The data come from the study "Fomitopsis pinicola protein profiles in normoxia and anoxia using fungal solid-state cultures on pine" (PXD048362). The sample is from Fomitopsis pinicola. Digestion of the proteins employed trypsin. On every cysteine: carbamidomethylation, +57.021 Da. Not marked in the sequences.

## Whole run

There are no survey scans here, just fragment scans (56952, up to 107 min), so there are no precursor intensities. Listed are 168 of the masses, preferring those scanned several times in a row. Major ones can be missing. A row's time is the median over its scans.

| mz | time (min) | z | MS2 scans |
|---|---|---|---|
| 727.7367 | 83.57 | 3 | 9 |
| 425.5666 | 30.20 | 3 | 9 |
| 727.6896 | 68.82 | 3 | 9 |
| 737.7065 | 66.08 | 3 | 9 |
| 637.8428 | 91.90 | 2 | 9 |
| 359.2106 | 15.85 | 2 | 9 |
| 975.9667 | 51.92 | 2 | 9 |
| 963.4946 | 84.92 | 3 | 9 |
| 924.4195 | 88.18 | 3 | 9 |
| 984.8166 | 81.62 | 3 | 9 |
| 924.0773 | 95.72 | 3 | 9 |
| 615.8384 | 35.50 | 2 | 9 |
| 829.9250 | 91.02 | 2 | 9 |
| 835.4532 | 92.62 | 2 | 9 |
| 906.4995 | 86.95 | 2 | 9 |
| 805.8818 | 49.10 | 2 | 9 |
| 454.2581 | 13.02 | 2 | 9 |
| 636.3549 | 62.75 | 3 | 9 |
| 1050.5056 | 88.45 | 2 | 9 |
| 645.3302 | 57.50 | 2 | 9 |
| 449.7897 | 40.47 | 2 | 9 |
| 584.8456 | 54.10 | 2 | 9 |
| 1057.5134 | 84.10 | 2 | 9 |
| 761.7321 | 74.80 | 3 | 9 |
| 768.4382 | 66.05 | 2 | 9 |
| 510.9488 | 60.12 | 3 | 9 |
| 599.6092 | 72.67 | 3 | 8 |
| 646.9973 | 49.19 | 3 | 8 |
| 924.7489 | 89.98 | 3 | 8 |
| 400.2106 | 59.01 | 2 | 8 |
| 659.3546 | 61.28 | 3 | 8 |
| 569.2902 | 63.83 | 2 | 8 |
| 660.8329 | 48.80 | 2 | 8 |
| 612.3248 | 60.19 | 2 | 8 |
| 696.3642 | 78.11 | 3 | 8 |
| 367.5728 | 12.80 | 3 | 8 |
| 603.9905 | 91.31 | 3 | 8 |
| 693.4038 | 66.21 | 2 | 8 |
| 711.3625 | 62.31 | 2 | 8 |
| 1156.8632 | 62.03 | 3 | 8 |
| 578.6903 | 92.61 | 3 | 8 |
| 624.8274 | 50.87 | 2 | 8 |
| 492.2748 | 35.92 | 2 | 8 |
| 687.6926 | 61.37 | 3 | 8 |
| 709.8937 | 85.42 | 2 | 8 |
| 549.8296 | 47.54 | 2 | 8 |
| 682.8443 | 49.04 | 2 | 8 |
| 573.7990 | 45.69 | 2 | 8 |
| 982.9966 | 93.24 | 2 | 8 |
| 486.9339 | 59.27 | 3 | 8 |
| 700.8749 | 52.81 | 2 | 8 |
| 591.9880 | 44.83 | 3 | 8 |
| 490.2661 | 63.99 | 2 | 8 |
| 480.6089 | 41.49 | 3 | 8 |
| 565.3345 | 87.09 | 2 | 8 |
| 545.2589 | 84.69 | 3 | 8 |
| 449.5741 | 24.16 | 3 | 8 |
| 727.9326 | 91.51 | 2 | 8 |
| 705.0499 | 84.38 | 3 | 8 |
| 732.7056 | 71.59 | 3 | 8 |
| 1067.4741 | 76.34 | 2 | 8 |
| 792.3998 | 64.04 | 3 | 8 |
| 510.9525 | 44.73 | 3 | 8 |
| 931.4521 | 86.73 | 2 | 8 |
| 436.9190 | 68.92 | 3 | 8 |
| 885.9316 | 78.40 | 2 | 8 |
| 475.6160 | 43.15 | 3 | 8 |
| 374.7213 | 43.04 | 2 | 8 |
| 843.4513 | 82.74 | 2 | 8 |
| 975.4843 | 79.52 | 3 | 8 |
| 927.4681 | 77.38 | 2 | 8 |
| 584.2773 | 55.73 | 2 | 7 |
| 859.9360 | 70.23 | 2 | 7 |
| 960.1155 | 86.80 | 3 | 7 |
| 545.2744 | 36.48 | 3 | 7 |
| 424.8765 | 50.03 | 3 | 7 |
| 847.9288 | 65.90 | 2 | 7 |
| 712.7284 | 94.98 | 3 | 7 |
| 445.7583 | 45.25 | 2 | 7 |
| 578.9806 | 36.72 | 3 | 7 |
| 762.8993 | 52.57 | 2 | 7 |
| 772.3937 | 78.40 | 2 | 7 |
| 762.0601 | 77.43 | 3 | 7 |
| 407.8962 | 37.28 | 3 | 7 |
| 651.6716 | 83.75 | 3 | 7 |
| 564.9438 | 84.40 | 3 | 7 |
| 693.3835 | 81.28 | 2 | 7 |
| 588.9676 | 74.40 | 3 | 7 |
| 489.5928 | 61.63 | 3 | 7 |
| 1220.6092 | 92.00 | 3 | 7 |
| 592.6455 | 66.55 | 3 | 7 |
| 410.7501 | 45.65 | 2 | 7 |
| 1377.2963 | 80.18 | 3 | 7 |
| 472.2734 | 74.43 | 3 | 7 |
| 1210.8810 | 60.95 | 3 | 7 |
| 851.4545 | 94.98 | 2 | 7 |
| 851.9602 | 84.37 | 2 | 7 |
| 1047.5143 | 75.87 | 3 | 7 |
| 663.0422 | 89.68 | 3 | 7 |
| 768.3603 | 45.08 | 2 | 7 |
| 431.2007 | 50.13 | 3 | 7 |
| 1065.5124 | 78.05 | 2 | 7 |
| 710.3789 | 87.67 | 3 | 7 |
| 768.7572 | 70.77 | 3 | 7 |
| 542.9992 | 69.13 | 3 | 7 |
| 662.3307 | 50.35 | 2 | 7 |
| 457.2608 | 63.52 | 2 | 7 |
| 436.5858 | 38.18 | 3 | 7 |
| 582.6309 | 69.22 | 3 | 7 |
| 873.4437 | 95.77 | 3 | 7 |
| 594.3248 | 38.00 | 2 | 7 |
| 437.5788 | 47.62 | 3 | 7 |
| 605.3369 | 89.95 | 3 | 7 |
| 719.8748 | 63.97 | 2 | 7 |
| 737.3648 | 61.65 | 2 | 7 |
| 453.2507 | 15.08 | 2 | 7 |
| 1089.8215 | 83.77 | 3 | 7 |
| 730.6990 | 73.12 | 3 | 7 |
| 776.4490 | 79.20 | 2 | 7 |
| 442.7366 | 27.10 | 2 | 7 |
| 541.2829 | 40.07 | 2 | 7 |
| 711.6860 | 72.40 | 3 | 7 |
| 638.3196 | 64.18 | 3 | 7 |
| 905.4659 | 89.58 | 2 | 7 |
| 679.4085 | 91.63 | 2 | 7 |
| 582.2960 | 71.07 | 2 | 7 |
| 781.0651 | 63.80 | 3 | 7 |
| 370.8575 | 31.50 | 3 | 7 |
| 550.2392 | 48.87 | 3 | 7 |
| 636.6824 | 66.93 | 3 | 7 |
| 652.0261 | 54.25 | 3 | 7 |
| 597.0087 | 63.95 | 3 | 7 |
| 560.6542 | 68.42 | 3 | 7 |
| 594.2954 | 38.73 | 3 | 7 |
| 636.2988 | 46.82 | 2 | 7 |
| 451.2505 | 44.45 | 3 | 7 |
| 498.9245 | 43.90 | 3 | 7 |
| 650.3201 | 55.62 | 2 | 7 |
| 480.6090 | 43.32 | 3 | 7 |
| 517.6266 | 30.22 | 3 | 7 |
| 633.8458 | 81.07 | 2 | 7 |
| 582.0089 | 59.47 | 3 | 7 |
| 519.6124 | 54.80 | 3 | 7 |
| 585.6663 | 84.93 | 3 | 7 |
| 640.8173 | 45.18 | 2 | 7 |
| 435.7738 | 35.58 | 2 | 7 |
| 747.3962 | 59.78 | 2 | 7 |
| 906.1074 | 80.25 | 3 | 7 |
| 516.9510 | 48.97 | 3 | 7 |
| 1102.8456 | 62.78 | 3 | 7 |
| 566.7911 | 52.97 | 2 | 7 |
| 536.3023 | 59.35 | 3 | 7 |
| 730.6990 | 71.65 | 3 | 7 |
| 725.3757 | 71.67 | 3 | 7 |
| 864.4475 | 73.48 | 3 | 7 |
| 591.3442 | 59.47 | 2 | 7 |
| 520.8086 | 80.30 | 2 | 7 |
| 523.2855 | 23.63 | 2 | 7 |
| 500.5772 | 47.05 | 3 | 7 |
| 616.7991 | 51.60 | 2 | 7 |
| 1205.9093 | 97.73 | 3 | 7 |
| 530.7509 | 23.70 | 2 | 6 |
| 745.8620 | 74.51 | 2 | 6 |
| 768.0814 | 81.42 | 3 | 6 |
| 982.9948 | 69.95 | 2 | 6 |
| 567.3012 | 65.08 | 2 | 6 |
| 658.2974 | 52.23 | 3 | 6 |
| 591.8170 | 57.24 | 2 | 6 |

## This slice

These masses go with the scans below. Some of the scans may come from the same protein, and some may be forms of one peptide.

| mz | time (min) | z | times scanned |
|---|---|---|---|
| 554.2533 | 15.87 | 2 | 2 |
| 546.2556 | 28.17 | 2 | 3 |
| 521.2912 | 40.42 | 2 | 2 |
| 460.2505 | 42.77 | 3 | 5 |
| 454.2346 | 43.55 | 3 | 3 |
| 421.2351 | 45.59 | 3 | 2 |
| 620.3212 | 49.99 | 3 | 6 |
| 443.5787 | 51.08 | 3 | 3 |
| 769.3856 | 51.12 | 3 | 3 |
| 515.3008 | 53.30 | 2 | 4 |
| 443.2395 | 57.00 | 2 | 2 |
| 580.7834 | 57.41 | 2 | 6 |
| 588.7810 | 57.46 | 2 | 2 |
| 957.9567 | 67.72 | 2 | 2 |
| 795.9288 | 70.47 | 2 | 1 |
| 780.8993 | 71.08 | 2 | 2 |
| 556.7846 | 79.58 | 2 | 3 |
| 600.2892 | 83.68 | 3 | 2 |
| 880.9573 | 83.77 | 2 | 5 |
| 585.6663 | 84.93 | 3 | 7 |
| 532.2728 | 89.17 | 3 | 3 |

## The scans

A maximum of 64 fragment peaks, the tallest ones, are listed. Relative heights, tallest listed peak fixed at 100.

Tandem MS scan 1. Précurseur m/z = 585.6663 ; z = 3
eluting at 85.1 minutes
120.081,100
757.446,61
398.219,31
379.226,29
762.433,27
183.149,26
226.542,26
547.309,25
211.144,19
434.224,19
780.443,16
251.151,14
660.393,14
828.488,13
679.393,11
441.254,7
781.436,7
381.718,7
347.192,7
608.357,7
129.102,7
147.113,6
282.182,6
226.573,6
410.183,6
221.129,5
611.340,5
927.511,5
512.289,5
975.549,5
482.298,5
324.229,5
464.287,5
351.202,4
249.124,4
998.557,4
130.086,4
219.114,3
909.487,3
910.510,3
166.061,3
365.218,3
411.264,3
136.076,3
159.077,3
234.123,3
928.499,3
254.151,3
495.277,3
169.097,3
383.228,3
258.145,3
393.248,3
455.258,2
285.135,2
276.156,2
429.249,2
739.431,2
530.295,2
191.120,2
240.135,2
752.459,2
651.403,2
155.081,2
Fragment assignments: 120.081 (imm(F)) | 129.102 (y1-H2O) | 130.086 (y1-NH3) | 147.113 (y1) | 159.077 (internal SA) | 169.097 (internal AP) | 183.149 (internal PL-CO) | 191.120 (internal FA-CO) | 211.144 (internal PL) | 219.114 (internal FA) | 221.129 (internal TF-CO) | 249.124 (internal TF) | 251.151 (b2) | 258.145 (y2-H2O) | 276.156 (y2) | 282.182 (internal PLA) | 285.135 (internal HF) | 324.229 (internal PII) | 347.192 (y3) | 379.226 (y7(2+)) | 381.718 (b7-H2O(2+)) | 383.228 (internal PLAT) | 398.219 (b3) | 429.249 (internal FPLA) | 434.224 (y4) | 455.258 (b8-H2O(2+)) | 482.298 (internal PIISA) | 495.277 (b4) | 530.295 (y10-NH3(2+)) | 547.309 (y5) | 608.357 (b5) | 611.340 (internal PIISAE) | 651.403 (a6) | 660.393 (y6) | 679.393 (b6) | 739.431 (y7-H2O) | 757.446 (y7) | 762.433 (b7-H2O) | 780.443 (b7) | 828.488 (y8) | 927.511 (b8) | 975.549 (y9) | 998.557 (b9)
Best hit: IHFPLATFAPIISAEK (0.99)
Protein: Tubulin alpha chain (FOMPIDRAFT_1040363, S8EJU1, Fomitopsis schrenkii)

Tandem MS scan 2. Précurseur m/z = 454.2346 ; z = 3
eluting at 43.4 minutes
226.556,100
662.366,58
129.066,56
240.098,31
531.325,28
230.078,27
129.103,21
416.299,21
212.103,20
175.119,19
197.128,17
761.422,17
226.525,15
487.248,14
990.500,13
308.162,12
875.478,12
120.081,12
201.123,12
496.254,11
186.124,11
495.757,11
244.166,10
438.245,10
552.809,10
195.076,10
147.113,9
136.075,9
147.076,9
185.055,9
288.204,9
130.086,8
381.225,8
Fragment assignments: 175.119 (y1) | 240.098 (b2-H2O) | 288.204 (y2) | 381.225 (y6(2+)) | 416.299 (y3) | 438.245 (y7(2+)) | 487.248 (y8-NH3(2+)) | 495.757 (y8(2+)) | 496.254 (y8(2+) isotope) | 531.325 (y4) | 662.366 (y5) | 875.478 (y7) | 990.500 (y8)
Best hit: EQIDNVMDKIR (0.99)
Protein: Tubulin alpha chain (FOMPIDRAFT_1040363, S8EJU1, Fomitopsis schrenkii)

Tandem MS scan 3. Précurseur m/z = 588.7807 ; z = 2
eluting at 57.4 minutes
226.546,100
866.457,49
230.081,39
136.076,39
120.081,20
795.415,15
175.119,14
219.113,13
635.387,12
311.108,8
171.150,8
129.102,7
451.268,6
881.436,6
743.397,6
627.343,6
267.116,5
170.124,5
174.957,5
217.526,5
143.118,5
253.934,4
Fragment assignments: 136.076 (imm(Y)) | 175.119 (y1) | 311.108 (b2) | 451.268 (y3) | 635.387 (y5) | 795.415 (y6) | 866.457 (y7)
Best hit: YM(+15.99)ACALLYR (0.99)
Protein: Tubulin alpha chain (FOMPIDRAFT_1040363, S8EJU1, Fomitopsis schrenkii)

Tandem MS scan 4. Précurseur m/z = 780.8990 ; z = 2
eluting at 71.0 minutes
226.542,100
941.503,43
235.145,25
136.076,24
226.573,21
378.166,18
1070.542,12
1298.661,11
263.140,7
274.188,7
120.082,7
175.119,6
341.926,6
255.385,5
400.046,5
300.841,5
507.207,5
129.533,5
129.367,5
Fragment assignments: 136.076 (imm(Y)) | 175.119 (y1) | 235.145 (a2) | 263.140 (b2) | 274.188 (y2) | 378.166 (b3) | 941.503 (y8) | 1070.542 (y9) | 1298.661 (y11)
Best hit: YVDLEPNVIDEVR (0.99)
Protein: Tubulin alpha chain (FOMPIDRAFT_1040363, S8EJU1, Fomitopsis schrenkii)

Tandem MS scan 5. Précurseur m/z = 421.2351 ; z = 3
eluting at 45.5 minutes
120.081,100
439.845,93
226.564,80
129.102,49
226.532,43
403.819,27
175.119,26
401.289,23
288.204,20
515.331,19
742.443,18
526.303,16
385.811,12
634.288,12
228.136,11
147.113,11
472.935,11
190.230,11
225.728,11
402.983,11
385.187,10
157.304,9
Fragment assignments: 120.081 (imm(F)) | 175.119 (y1) | 288.204 (y2) | 401.289 (y3) | 515.331 (y4) | 634.288 (b5)
Best hit: FDKENLNILR (0.99)
Protein: Uncharacterized protein (FOMPIDRAFT_1132135, S8DQM1, Fomitopsis schrenkii)

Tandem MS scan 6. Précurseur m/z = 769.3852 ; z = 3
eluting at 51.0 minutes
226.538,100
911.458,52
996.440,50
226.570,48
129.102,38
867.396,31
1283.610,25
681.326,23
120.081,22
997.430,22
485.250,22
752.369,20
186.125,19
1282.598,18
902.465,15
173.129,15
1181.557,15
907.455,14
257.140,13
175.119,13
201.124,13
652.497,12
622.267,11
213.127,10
Fragment assignments: 120.081 (imm(F)) | 173.129 (a2) | 175.119 (y1) | 186.125 (internal GK) | 201.124 (b2) | 485.250 (b4) | 681.326 (y6) | 752.369 (y7) | 867.396 (y8) | 907.455 (b8-H2O) | 911.458 (y17(2+)) | 996.440 (y9) | 1181.557 (y11) | 1282.598 (y12) | 1283.610 (y12 isotope)
Best hit: SLFHPETLVTGKEDAASNYAR (0.90)
Protein: Tubulin alpha chain (FOMPIDRAFT_1040363, S8EJU1, Fomitopsis schrenkii)

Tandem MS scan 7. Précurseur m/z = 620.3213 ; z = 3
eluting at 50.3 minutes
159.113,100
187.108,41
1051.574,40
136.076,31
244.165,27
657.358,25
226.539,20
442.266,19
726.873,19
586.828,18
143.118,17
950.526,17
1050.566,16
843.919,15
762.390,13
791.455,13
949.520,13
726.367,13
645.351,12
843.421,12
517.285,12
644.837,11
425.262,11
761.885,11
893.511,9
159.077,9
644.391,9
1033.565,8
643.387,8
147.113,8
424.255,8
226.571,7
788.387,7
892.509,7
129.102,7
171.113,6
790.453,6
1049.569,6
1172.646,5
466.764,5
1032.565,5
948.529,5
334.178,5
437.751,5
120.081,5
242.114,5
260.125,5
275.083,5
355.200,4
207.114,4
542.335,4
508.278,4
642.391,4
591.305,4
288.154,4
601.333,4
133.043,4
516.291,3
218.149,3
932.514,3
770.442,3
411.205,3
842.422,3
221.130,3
Fragment assignments: 129.102 (y1-H2O) | 133.043 (imm(C(cam))) | 143.118 (a2) | 147.113 (y1) | 171.113 (b2) | 218.149 (y2) | 586.828 (y12(2+)) | 657.358 (y7) | 770.442 (y8) | 788.387 (y15(2+)) | 1172.646 (y12)
Best hit: LGICNEPPAHIPGGDLAK (0.90)
Protein: Tubulin alpha chain (FOMPIDRAFT_1040363, S8EJU1, Fomitopsis schrenkii)

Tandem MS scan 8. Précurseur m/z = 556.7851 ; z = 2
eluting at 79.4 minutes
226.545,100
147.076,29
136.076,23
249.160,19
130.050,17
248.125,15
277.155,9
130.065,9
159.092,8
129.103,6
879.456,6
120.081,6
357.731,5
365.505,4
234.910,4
Fragment assignments: 130.050 (y1-NH3) | 136.076 (imm(Y)) | 147.076 (y1) | 159.092 (imm(W)) | 249.160 (a2) | 277.155 (b2) | 879.456 (b7)
Best hit: LYLTTTWSQ (0.90)
Protein: Probable beta-glucosidase G (FOMPIDRAFT_160021, S8EZD8, Fomitopsis schrenkii)

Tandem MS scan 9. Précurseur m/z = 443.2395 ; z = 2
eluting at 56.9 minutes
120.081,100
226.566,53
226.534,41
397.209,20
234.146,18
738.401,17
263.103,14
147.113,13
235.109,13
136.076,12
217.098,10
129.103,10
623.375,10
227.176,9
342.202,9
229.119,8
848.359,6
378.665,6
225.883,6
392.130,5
Fragment assignments: 120.081 (imm(F)) | 129.103 (y1-H2O) | 136.076 (imm(Y)) | 147.113 (y1) | 227.176 (internal LL) | 229.119 (internal DL) | 234.146 (y2) | 235.109 (a2) | 263.103 (b2) | 342.202 (internal DLL) | 397.209 (y3) | 623.375 (y5) | 738.401 (y6)
Best hit: FDLLYSK (0.99)
Protein: Tubulin alpha chain (FOMPIDRAFT_1040363, S8EJU1, Fomitopsis schrenkii)

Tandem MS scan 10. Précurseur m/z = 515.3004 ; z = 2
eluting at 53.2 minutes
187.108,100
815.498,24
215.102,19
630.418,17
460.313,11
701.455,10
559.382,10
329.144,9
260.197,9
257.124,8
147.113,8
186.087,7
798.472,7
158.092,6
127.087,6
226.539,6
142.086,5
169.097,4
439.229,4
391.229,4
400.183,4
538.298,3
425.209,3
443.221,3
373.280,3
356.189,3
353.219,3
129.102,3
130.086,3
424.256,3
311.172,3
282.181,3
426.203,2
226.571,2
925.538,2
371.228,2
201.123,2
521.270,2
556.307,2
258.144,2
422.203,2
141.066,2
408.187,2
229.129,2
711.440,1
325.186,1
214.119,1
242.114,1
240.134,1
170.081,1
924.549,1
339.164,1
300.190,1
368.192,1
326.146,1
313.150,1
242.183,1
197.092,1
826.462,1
Fragment assignments: 129.102 (y1-H2O) | 130.086 (y1-NH3) | 147.113 (y1) | 158.092 (internal NA-CO) | 186.087 (internal NA) | 187.108 (a2) | 197.092 (b2-H2O) | 201.123 (internal SI) | 214.119 (internal VN) | 215.102 (b2) | 240.134 (internal AVS-H2O) | 257.124 (internal NAA) | 258.144 (internal AVS) | 260.197 (y2) | 282.181 (internal VSI-H2O) | 300.190 (internal VSI) | 329.144 (b3) | 371.228 (internal AVSI) | 373.280 (y3) | 400.183 (b4) | 460.313 (y4) | 559.382 (y5) | 630.418 (y6) | 701.455 (y7) | 798.472 (y8-NH3) | 815.498 (y8)
Best hit: DVNAAVSIIK (0.99)
Protein: Tubulin alpha chain (FOMPIDRAFT_1040363, S8EJU1, Fomitopsis schrenkii)

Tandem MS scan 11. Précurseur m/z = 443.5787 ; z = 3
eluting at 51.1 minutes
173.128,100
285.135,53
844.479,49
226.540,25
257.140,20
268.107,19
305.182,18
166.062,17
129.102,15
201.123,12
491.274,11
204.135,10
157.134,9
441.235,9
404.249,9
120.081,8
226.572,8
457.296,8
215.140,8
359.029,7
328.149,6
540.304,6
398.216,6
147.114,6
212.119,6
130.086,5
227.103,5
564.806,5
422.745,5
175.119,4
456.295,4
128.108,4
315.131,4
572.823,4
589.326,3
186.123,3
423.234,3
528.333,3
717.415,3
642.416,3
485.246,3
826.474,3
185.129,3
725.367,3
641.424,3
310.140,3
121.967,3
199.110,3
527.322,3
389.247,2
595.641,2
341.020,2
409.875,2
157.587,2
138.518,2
Compared with scan 6, this peptide measures about 977.42 Da lighter. The peaks in common include scan 6's b2 and b4. Shifted by that mass, divided by the ion's charge: scan 6's y11 to 204.135 (y2 here), y12 to 305.182 (y3 here), y17(2+) to 422.745 (y8(2+) here).
Fragment assignments: 120.081 (imm(F)) | 129.102 (y1-H2O) | 130.086 (y1-NH3) | 147.114 (y1) | 173.128 (a2) | 186.123 (y2-H2O) | 199.110 (internal PE-CO) | 201.123 (b2) | 204.135 (y2) | 215.140 (internal TL) | 227.103 (internal PE) | 257.140 (internal FH-CO) | 285.135 (internal FH) | 305.182 (y3) | 310.140 (internal PET-H2O) | 328.149 (internal PET) | 398.216 (internal LFH) | 404.249 (y4) | 422.745 (y8(2+)) | 441.235 (internal PETL) | 485.246 (b4) | 491.274 (y9(2+)) | 540.304 (internal PETLV) | 564.806 (y10(2+)) | 826.474 (y8-H2O) | 844.479 (y8)
Best hit: SLFHPETLVTGK (0.99)
Protein: Tubulin alpha chain (FOMPIDRAFT_1040363, S8EJU1, Fomitopsis schrenkii)

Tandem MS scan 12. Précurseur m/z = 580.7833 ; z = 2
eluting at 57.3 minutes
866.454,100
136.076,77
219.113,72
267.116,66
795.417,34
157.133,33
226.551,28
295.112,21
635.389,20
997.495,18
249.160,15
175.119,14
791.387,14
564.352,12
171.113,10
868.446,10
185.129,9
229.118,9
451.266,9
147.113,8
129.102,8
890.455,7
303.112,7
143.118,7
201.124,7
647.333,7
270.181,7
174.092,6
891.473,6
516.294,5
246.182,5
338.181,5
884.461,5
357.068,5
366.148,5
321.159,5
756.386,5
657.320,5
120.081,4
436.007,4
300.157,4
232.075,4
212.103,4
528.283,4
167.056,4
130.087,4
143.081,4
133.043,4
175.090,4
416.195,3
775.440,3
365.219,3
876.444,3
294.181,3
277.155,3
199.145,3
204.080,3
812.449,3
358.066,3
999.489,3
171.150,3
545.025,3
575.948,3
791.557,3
Against scan 3, the neutral mass is about 15.99 Da lighter. The peaks in common include that scan's y1, y3, y5, y6 and y7. Shifted by that mass: that scan's b2 to 295.112.
Fragment assignments: 133.043 (imm(C(cam))) | 136.076 (imm(Y)) | 157.133 (internal AL-CO) | 175.119 (y1) | 185.129 (internal AL) | 204.080 (internal AC-CO) | 232.075 (internal AC) | 249.160 (internal LY-CO) | 267.116 (a2) | 277.155 (internal LY) | 295.112 (b2) | 303.112 (internal ACA) | 321.159 (y2-NH3) | 338.181 (y2) | 366.148 (b3) | 416.195 (internal ACAL) | 451.266 (y3) | 564.352 (y4) | 635.389 (y5) | 795.417 (y6) | 866.454 (y7) | 997.495 (y8)
Best hit: YMACALLYR (0.99)
Protein: Tubulin alpha chain (FOMPIDRAFT_1040363, S8EJU1, Fomitopsis schrenkii)

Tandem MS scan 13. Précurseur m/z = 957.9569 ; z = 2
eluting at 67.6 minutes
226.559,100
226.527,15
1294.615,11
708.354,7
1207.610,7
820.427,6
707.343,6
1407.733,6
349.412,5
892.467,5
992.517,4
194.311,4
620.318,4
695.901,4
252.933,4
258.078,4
Fragment assignments: 620.318 (y5) | 707.343 (y6) | 820.427 (y7) | 992.517 (y9) | 1207.610 (y11) | 1294.615 (y12) | 1407.733 (y13)
Best hit: SLCM(+15.99)LSNTTAISTAWSR (0.90)
Protein: Tubulin alpha chain (FOMPIDRAFT_1040363, S8EJU1, Fomitopsis schrenkii)

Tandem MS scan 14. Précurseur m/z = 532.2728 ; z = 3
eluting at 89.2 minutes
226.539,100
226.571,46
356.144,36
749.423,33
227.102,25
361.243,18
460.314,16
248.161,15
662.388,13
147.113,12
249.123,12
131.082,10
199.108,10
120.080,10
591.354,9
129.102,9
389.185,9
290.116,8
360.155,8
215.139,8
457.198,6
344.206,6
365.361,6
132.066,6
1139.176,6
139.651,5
Fragment assignments: 120.080 (imm(F)) | 129.102 (y1-H2O) | 147.113 (y1) | 248.161 (y2) | 249.123 (a2) | 290.116 (internal SAM) | 356.144 (internal PEE) | 360.155 (b3-H2O) | 361.243 (y3) | 389.185 (internal SAMV) | 460.314 (y4) | 591.354 (y5) | 662.388 (y6) | 749.423 (y7)
Best hit: EFTPEEISAMVLTK (0.99)
Protein: non-chaperonin molecular chaperone ATPase (DAEQUDRAFT_729877, A0A165NBA2, Daedalea quercina)

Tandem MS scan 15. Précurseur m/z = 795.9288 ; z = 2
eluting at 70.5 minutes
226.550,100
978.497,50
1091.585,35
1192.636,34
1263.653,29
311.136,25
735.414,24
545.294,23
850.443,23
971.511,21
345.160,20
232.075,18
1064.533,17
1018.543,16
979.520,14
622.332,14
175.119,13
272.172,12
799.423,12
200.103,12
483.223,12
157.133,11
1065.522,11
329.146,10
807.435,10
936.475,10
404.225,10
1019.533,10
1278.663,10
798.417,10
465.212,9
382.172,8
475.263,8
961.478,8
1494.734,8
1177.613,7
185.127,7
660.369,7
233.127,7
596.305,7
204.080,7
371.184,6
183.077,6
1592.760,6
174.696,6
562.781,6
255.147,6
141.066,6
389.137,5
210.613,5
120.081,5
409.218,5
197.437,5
Fragment assignments: 120.081 (imm(F)) | 157.133 (a2) | 175.119 (y1) | 185.127 (b2) | 255.147 (y2-NH3) | 272.172 (y2) | 404.225 (y7(2+)) | 660.369 (y6) | 807.435 (y7) | 936.475 (y8) | 1064.533 (y9) | 1177.613 (y10) | 1278.663 (y11)
Best hit: ALQTLQEFSSTIPR (0.99)
Protein: Uncharacterized protein (FOMPIDRAFT_1132135, S8DQM1, Fomitopsis schrenkii)
Another precursor seems to contribute: EAQATLQDIFATQR, 2+, precursor 796.41. Ions: 329.146 (b3) | 475.263 (y4) | 622.332 (y5) | 735.414 (y6) | 850.443 (y7) | 978.497 (y8) | 1091.585 (y9) | 1192.636 (y10)

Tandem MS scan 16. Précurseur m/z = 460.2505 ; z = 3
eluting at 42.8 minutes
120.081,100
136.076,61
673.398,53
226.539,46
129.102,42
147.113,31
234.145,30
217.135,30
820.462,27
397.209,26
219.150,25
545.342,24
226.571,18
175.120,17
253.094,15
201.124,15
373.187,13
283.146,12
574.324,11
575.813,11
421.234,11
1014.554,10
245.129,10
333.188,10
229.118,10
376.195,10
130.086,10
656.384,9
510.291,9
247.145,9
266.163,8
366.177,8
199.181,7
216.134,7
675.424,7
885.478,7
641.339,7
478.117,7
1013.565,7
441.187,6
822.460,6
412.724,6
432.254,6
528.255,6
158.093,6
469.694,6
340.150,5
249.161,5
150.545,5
Compared with scan 9, the neutral mass is about 493.27 Da heavier. Recurring here: that scan's y1, y2 and y3.
Fragment assignments: 120.081 (imm(F)) | 129.102 (y1-H2O) | 130.086 (y1-NH3) | 136.076 (imm(Y)) | 147.113 (y1) | 201.124 (a2) | 216.134 (y2-H2O) | 229.118 (b2) | 234.145 (y2) | 253.094 (internal DH) | 266.163 (internal HK) | 366.177 (b3) | 397.209 (y3) | 510.291 (y4) | 528.255 (internal DHKF) | 575.813 (y9(2+)) | 641.339 (b5) | 885.478 (y7) | 1013.565 (y8)
Best hit: LDHKFDLLYSK (0.99)
Protein: Tubulin alpha chain (FOMPIDRAFT_1040363, S8EJU1, Fomitopsis schrenkii)

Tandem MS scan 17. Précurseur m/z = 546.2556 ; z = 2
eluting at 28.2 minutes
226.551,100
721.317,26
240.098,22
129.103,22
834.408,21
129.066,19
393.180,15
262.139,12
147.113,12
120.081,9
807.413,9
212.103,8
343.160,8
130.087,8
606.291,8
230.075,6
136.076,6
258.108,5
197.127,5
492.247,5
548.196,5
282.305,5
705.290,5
Relative to scan 2, this peptide measures about 269.19 Da lighter. Shifted by that mass: that scan's y3 to 147.113 (y1 here), y4 to 262.139 (y2 here), y5 to 393.180 (y3 here), y7 to 606.291 (y5 here), y8 to 721.317 (y6 here).
Fragment assignments: 129.103 (y1-H2O) | 130.087 (y1-NH3) | 147.113 (y1) | 240.098 (b2-H2O) | 258.108 (b2) | 262.139 (y2) | 343.160 (internal IDN) | 393.180 (y3) | 492.247 (y4) | 606.291 (y5) | 721.317 (y6) | 834.408 (y7)
Best hit: EQIDNVMDK (0.99)
Protein: Tubulin alpha chain (FOMPIDRAFT_1040363, S8EJU1, Fomitopsis schrenkii)

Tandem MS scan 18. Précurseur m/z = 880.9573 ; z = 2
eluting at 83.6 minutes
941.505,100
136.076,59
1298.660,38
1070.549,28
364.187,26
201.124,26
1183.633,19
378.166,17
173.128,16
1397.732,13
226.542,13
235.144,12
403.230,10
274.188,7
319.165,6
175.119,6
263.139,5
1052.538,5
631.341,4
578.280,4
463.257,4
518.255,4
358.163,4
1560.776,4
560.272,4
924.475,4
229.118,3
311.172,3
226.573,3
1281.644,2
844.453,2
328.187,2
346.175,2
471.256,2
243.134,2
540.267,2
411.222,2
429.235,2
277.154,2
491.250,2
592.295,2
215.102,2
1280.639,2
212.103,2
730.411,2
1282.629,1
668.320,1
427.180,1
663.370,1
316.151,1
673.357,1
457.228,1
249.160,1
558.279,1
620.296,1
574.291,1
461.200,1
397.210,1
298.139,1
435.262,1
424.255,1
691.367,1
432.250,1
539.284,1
Relative to scan 4, the neutral mass is about 200.12 Da heavier. Shared peaks include scan 4's y1, y2, y8, y9 and y11. Shifted by that mass: that scan's b2 to 463.257 (b4 here), b3 to 578.280 (b5 here).
Fragment assignments: 136.076 (imm(Y)) | 173.128 (a2) | 175.119 (y1) | 201.124 (b2) | 212.103 (internal PN) | 215.102 (internal VD) | 229.118 (internal DL) | 235.144 (internal YV-CO) | 243.134 (internal LE) | 249.160 (internal LY-CO) | 263.139 (internal YV) | 274.188 (y2) | 277.154 (internal LY) | 311.172 (internal PNV) | 328.187 (internal VDL) | 346.175 (b3-H2O) | 358.163 (internal DLE) | 364.187 (b3) | 378.166 (internal YVD) | 403.230 (y3) | 424.255 (internal PNVI) | 435.262 (a4) | 457.228 (internal VDLE) | 463.257 (b4) | 471.256 (y8(2+)) | 491.250 (internal LYVD) | 518.255 (y4) | 539.284 (internal PNVID) | 560.272 (b5-H2O) | 578.280 (b5) | 631.341 (y5) | 663.370 (a6) | 673.357 (b6-H2O) | 691.367 (b6) | 730.411 (y6) | 844.453 (y7) | 924.475 (y8-NH3) | 941.505 (y8) | 1052.538 (y9-H2O) | 1070.549 (y9) | 1183.633 (y10) | 1280.639 (y11-H2O) | 1281.644 (y11-NH3) | 1298.660 (y11) | 1397.732 (y12)
Best hit: SLYVDLEPNVIDEVR (0.99)
Protein: Tubulin alpha chain (FOMPIDRAFT_1040363, S8EJU1, Fomitopsis schrenkii)

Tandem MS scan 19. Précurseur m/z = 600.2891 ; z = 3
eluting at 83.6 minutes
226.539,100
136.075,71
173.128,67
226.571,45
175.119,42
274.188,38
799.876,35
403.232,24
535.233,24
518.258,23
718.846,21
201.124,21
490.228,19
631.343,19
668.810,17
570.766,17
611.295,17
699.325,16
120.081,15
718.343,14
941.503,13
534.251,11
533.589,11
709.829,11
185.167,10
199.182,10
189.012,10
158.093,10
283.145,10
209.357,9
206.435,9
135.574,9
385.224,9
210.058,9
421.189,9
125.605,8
Compared with scan 18, the neutral mass is about 37.95 Da heavier. The peaks in common include scan 18's b2, y1, y2, y3, y4, y5 and y8.
Fragment assignments: 136.075 (imm(Y)) | 158.093 (y1-NH3) | 173.128 (a2) | 175.119 (y1) | 201.124 (b2) | 274.188 (y2) | 385.224 (y3-H2O) | 403.232 (y3) | 518.258 (y4) | 533.589 (y13(3+)) | 611.295 (y10(2+)) | 631.343 (y5) | 668.810 (y11(2+)) | 709.829 (y12-NH3(2+)) | 718.343 (y12(2+)) | 718.846 (y12(2+) isotope) | 799.876 (y13(2+)) | 941.503 (y8)
Best hit: SLYVDLEPNVIDEVR with a calcium ion in place of two protons (+37.947 Da) (unlocalised) (0.90)
Protein: Tubulin alpha chain (FOMPIDRAFT_1040363, S8EJU1, Fomitopsis schrenkii)

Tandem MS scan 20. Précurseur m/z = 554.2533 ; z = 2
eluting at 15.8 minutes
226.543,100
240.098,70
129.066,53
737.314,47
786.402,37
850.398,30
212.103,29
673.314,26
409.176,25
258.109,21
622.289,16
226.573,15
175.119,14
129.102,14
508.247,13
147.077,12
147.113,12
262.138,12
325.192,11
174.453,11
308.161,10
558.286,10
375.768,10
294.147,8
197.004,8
Against scan 17, this peptide measures about 16.00 Da heavier. The peaks in common include scan 17's b2, y1 and y2. Shifted by that mass: that scan's y3 to 409.176, y4 to 508.247, y5 to 622.289, y6 to 737.314, y7 to 850.398.
Fragment assignments: 129.102 (y1-H2O) | 147.113 (y1) | 240.098 (b2-H2O) | 258.109 (b2) | 262.138 (y2) | 409.176 (y3) | 508.247 (y4) | 558.286 (y5-CH4SO) | 622.289 (y5) | 673.314 (y6-CH4SO) | 737.314 (y6) | 786.402 (y7-CH4SO) | 850.398 (y7)
Best hit: EQIDNVM(+15.99)DK (0.99)
Protein: Tubulin alpha chain (FOMPIDRAFT_1040363, S8EJU1, Fomitopsis schrenkii)

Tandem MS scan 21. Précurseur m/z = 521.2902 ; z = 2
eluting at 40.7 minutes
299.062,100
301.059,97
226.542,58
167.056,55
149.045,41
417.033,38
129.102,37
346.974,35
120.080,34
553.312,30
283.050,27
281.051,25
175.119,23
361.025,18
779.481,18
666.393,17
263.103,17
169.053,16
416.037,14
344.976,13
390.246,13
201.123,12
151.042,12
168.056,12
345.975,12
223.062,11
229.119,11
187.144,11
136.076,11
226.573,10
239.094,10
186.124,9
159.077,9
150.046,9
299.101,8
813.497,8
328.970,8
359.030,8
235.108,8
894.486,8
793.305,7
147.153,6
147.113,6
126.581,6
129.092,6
Relative to scan 9, this peptide measures about 156.10 Da heavier. Recurring here: scan 9's b2. Shifted by that mass: scan 9's y2 to 390.246 (y3 here), y3 to 553.312 (y4 here), y5 to 779.481 (y6 here).
Fragment assignments: 120.080 (imm(F)) | 136.076 (imm(Y)) | 175.119 (y1) | 235.108 (a2) | 263.103 (b2) | 390.246 (y3) | 553.312 (y4) | 666.393 (y5) | 779.481 (y6)
Best hit: FDLLYSKR (0.99)
Protein: Tubulin alpha chain (FOMPIDRAFT_1040363, S8EJU1, Fomitopsis schrenkii)

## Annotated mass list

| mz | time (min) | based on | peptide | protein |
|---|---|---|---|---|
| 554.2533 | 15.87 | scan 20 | EQIDNVM(+15.99)DK | Tubulin alpha chain (S8EJU1) |
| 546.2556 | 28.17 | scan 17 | EQIDNVMDK | Tubulin alpha chain (S8EJU1) |
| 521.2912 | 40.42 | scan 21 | FDLLYSKR | Tubulin alpha chain (S8EJU1) |
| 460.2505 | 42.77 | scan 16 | LDHKFDLLYSK | Tubulin alpha chain (S8EJU1) |
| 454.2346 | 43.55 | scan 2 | EQIDNVMDKIR | Tubulin alpha chain (S8EJU1) |
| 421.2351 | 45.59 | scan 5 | FDKENLNILR | Uncharacterized protein (S8DQM1) |
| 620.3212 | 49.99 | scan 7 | LGICNEPPAHIPGGDLAK | Tubulin alpha chain (S8EJU1) |
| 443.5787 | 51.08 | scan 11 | SLFHPETLVTGK | Tubulin alpha chain (S8EJU1) |
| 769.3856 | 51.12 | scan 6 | SLFHPETLVTGKEDAASNYAR | Tubulin alpha chain (S8EJU1) |
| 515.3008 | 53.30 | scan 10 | DVNAAVSIIK | Tubulin alpha chain (S8EJU1) |
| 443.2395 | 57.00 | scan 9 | FDLLYSK | Tubulin alpha chain (S8EJU1) |
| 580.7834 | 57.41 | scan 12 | YMACALLYR | Tubulin alpha chain (S8EJU1) |
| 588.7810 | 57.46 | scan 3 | YM(+15.99)ACALLYR | Tubulin alpha chain (S8EJU1) |
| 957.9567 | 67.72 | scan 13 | SLCM(+15.99)LSNTTAISTAWSR | Tubulin alpha chain (S8EJU1) |
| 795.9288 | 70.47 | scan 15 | ALQTLQEFSSTIPR | Uncharacterized protein (S8DQM1) |
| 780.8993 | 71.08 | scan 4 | YVDLEPNVIDEVR | Tubulin alpha chain (S8EJU1) |
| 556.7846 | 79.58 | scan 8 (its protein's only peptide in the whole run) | LYLTTTWSQ | Probable beta-glucosidase G (S8EZD8) (rests on one peptide) |
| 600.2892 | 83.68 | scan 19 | SLYVDLEPNVIDEVR, carrying a calcium ion in place of two protons (+37.947 Da) at an undetermined site | Tubulin alpha chain (S8EJU1) |
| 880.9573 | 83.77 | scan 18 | SLYVDLEPNVIDEVR | Tubulin alpha chain (S8EJU1) |
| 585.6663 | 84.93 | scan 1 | IHFPLATFAPIISAEK | Tubulin alpha chain (S8EJU1) |
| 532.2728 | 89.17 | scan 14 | EFTPEEISAMVLTK | non-chaperonin molecular chaperone ATPase (A0A165NBA2) |

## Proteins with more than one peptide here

- Scans 1, 2, 3, 4, 6, 7, 9, 10, 11, 12, 13, 16, 17, 18, 19, 20 and 21: 14 peptides of Tubulin alpha chain (FOMPIDRAFT_1040363, S8EJU1, Fomitopsis schrenkii). These scans cover residues 62-76, 82-102, 110-120, 262-277, 309-317, 324-333, 350-367 and 371-399 of its 445 residues.
- Scans 5 and 15: 2 peptides of Uncharacterized protein (FOMPIDRAFT_1132135, S8DQM1, Fomitopsis schrenkii). These scans cover residues 110-119 and 284-297 of its 861 residues.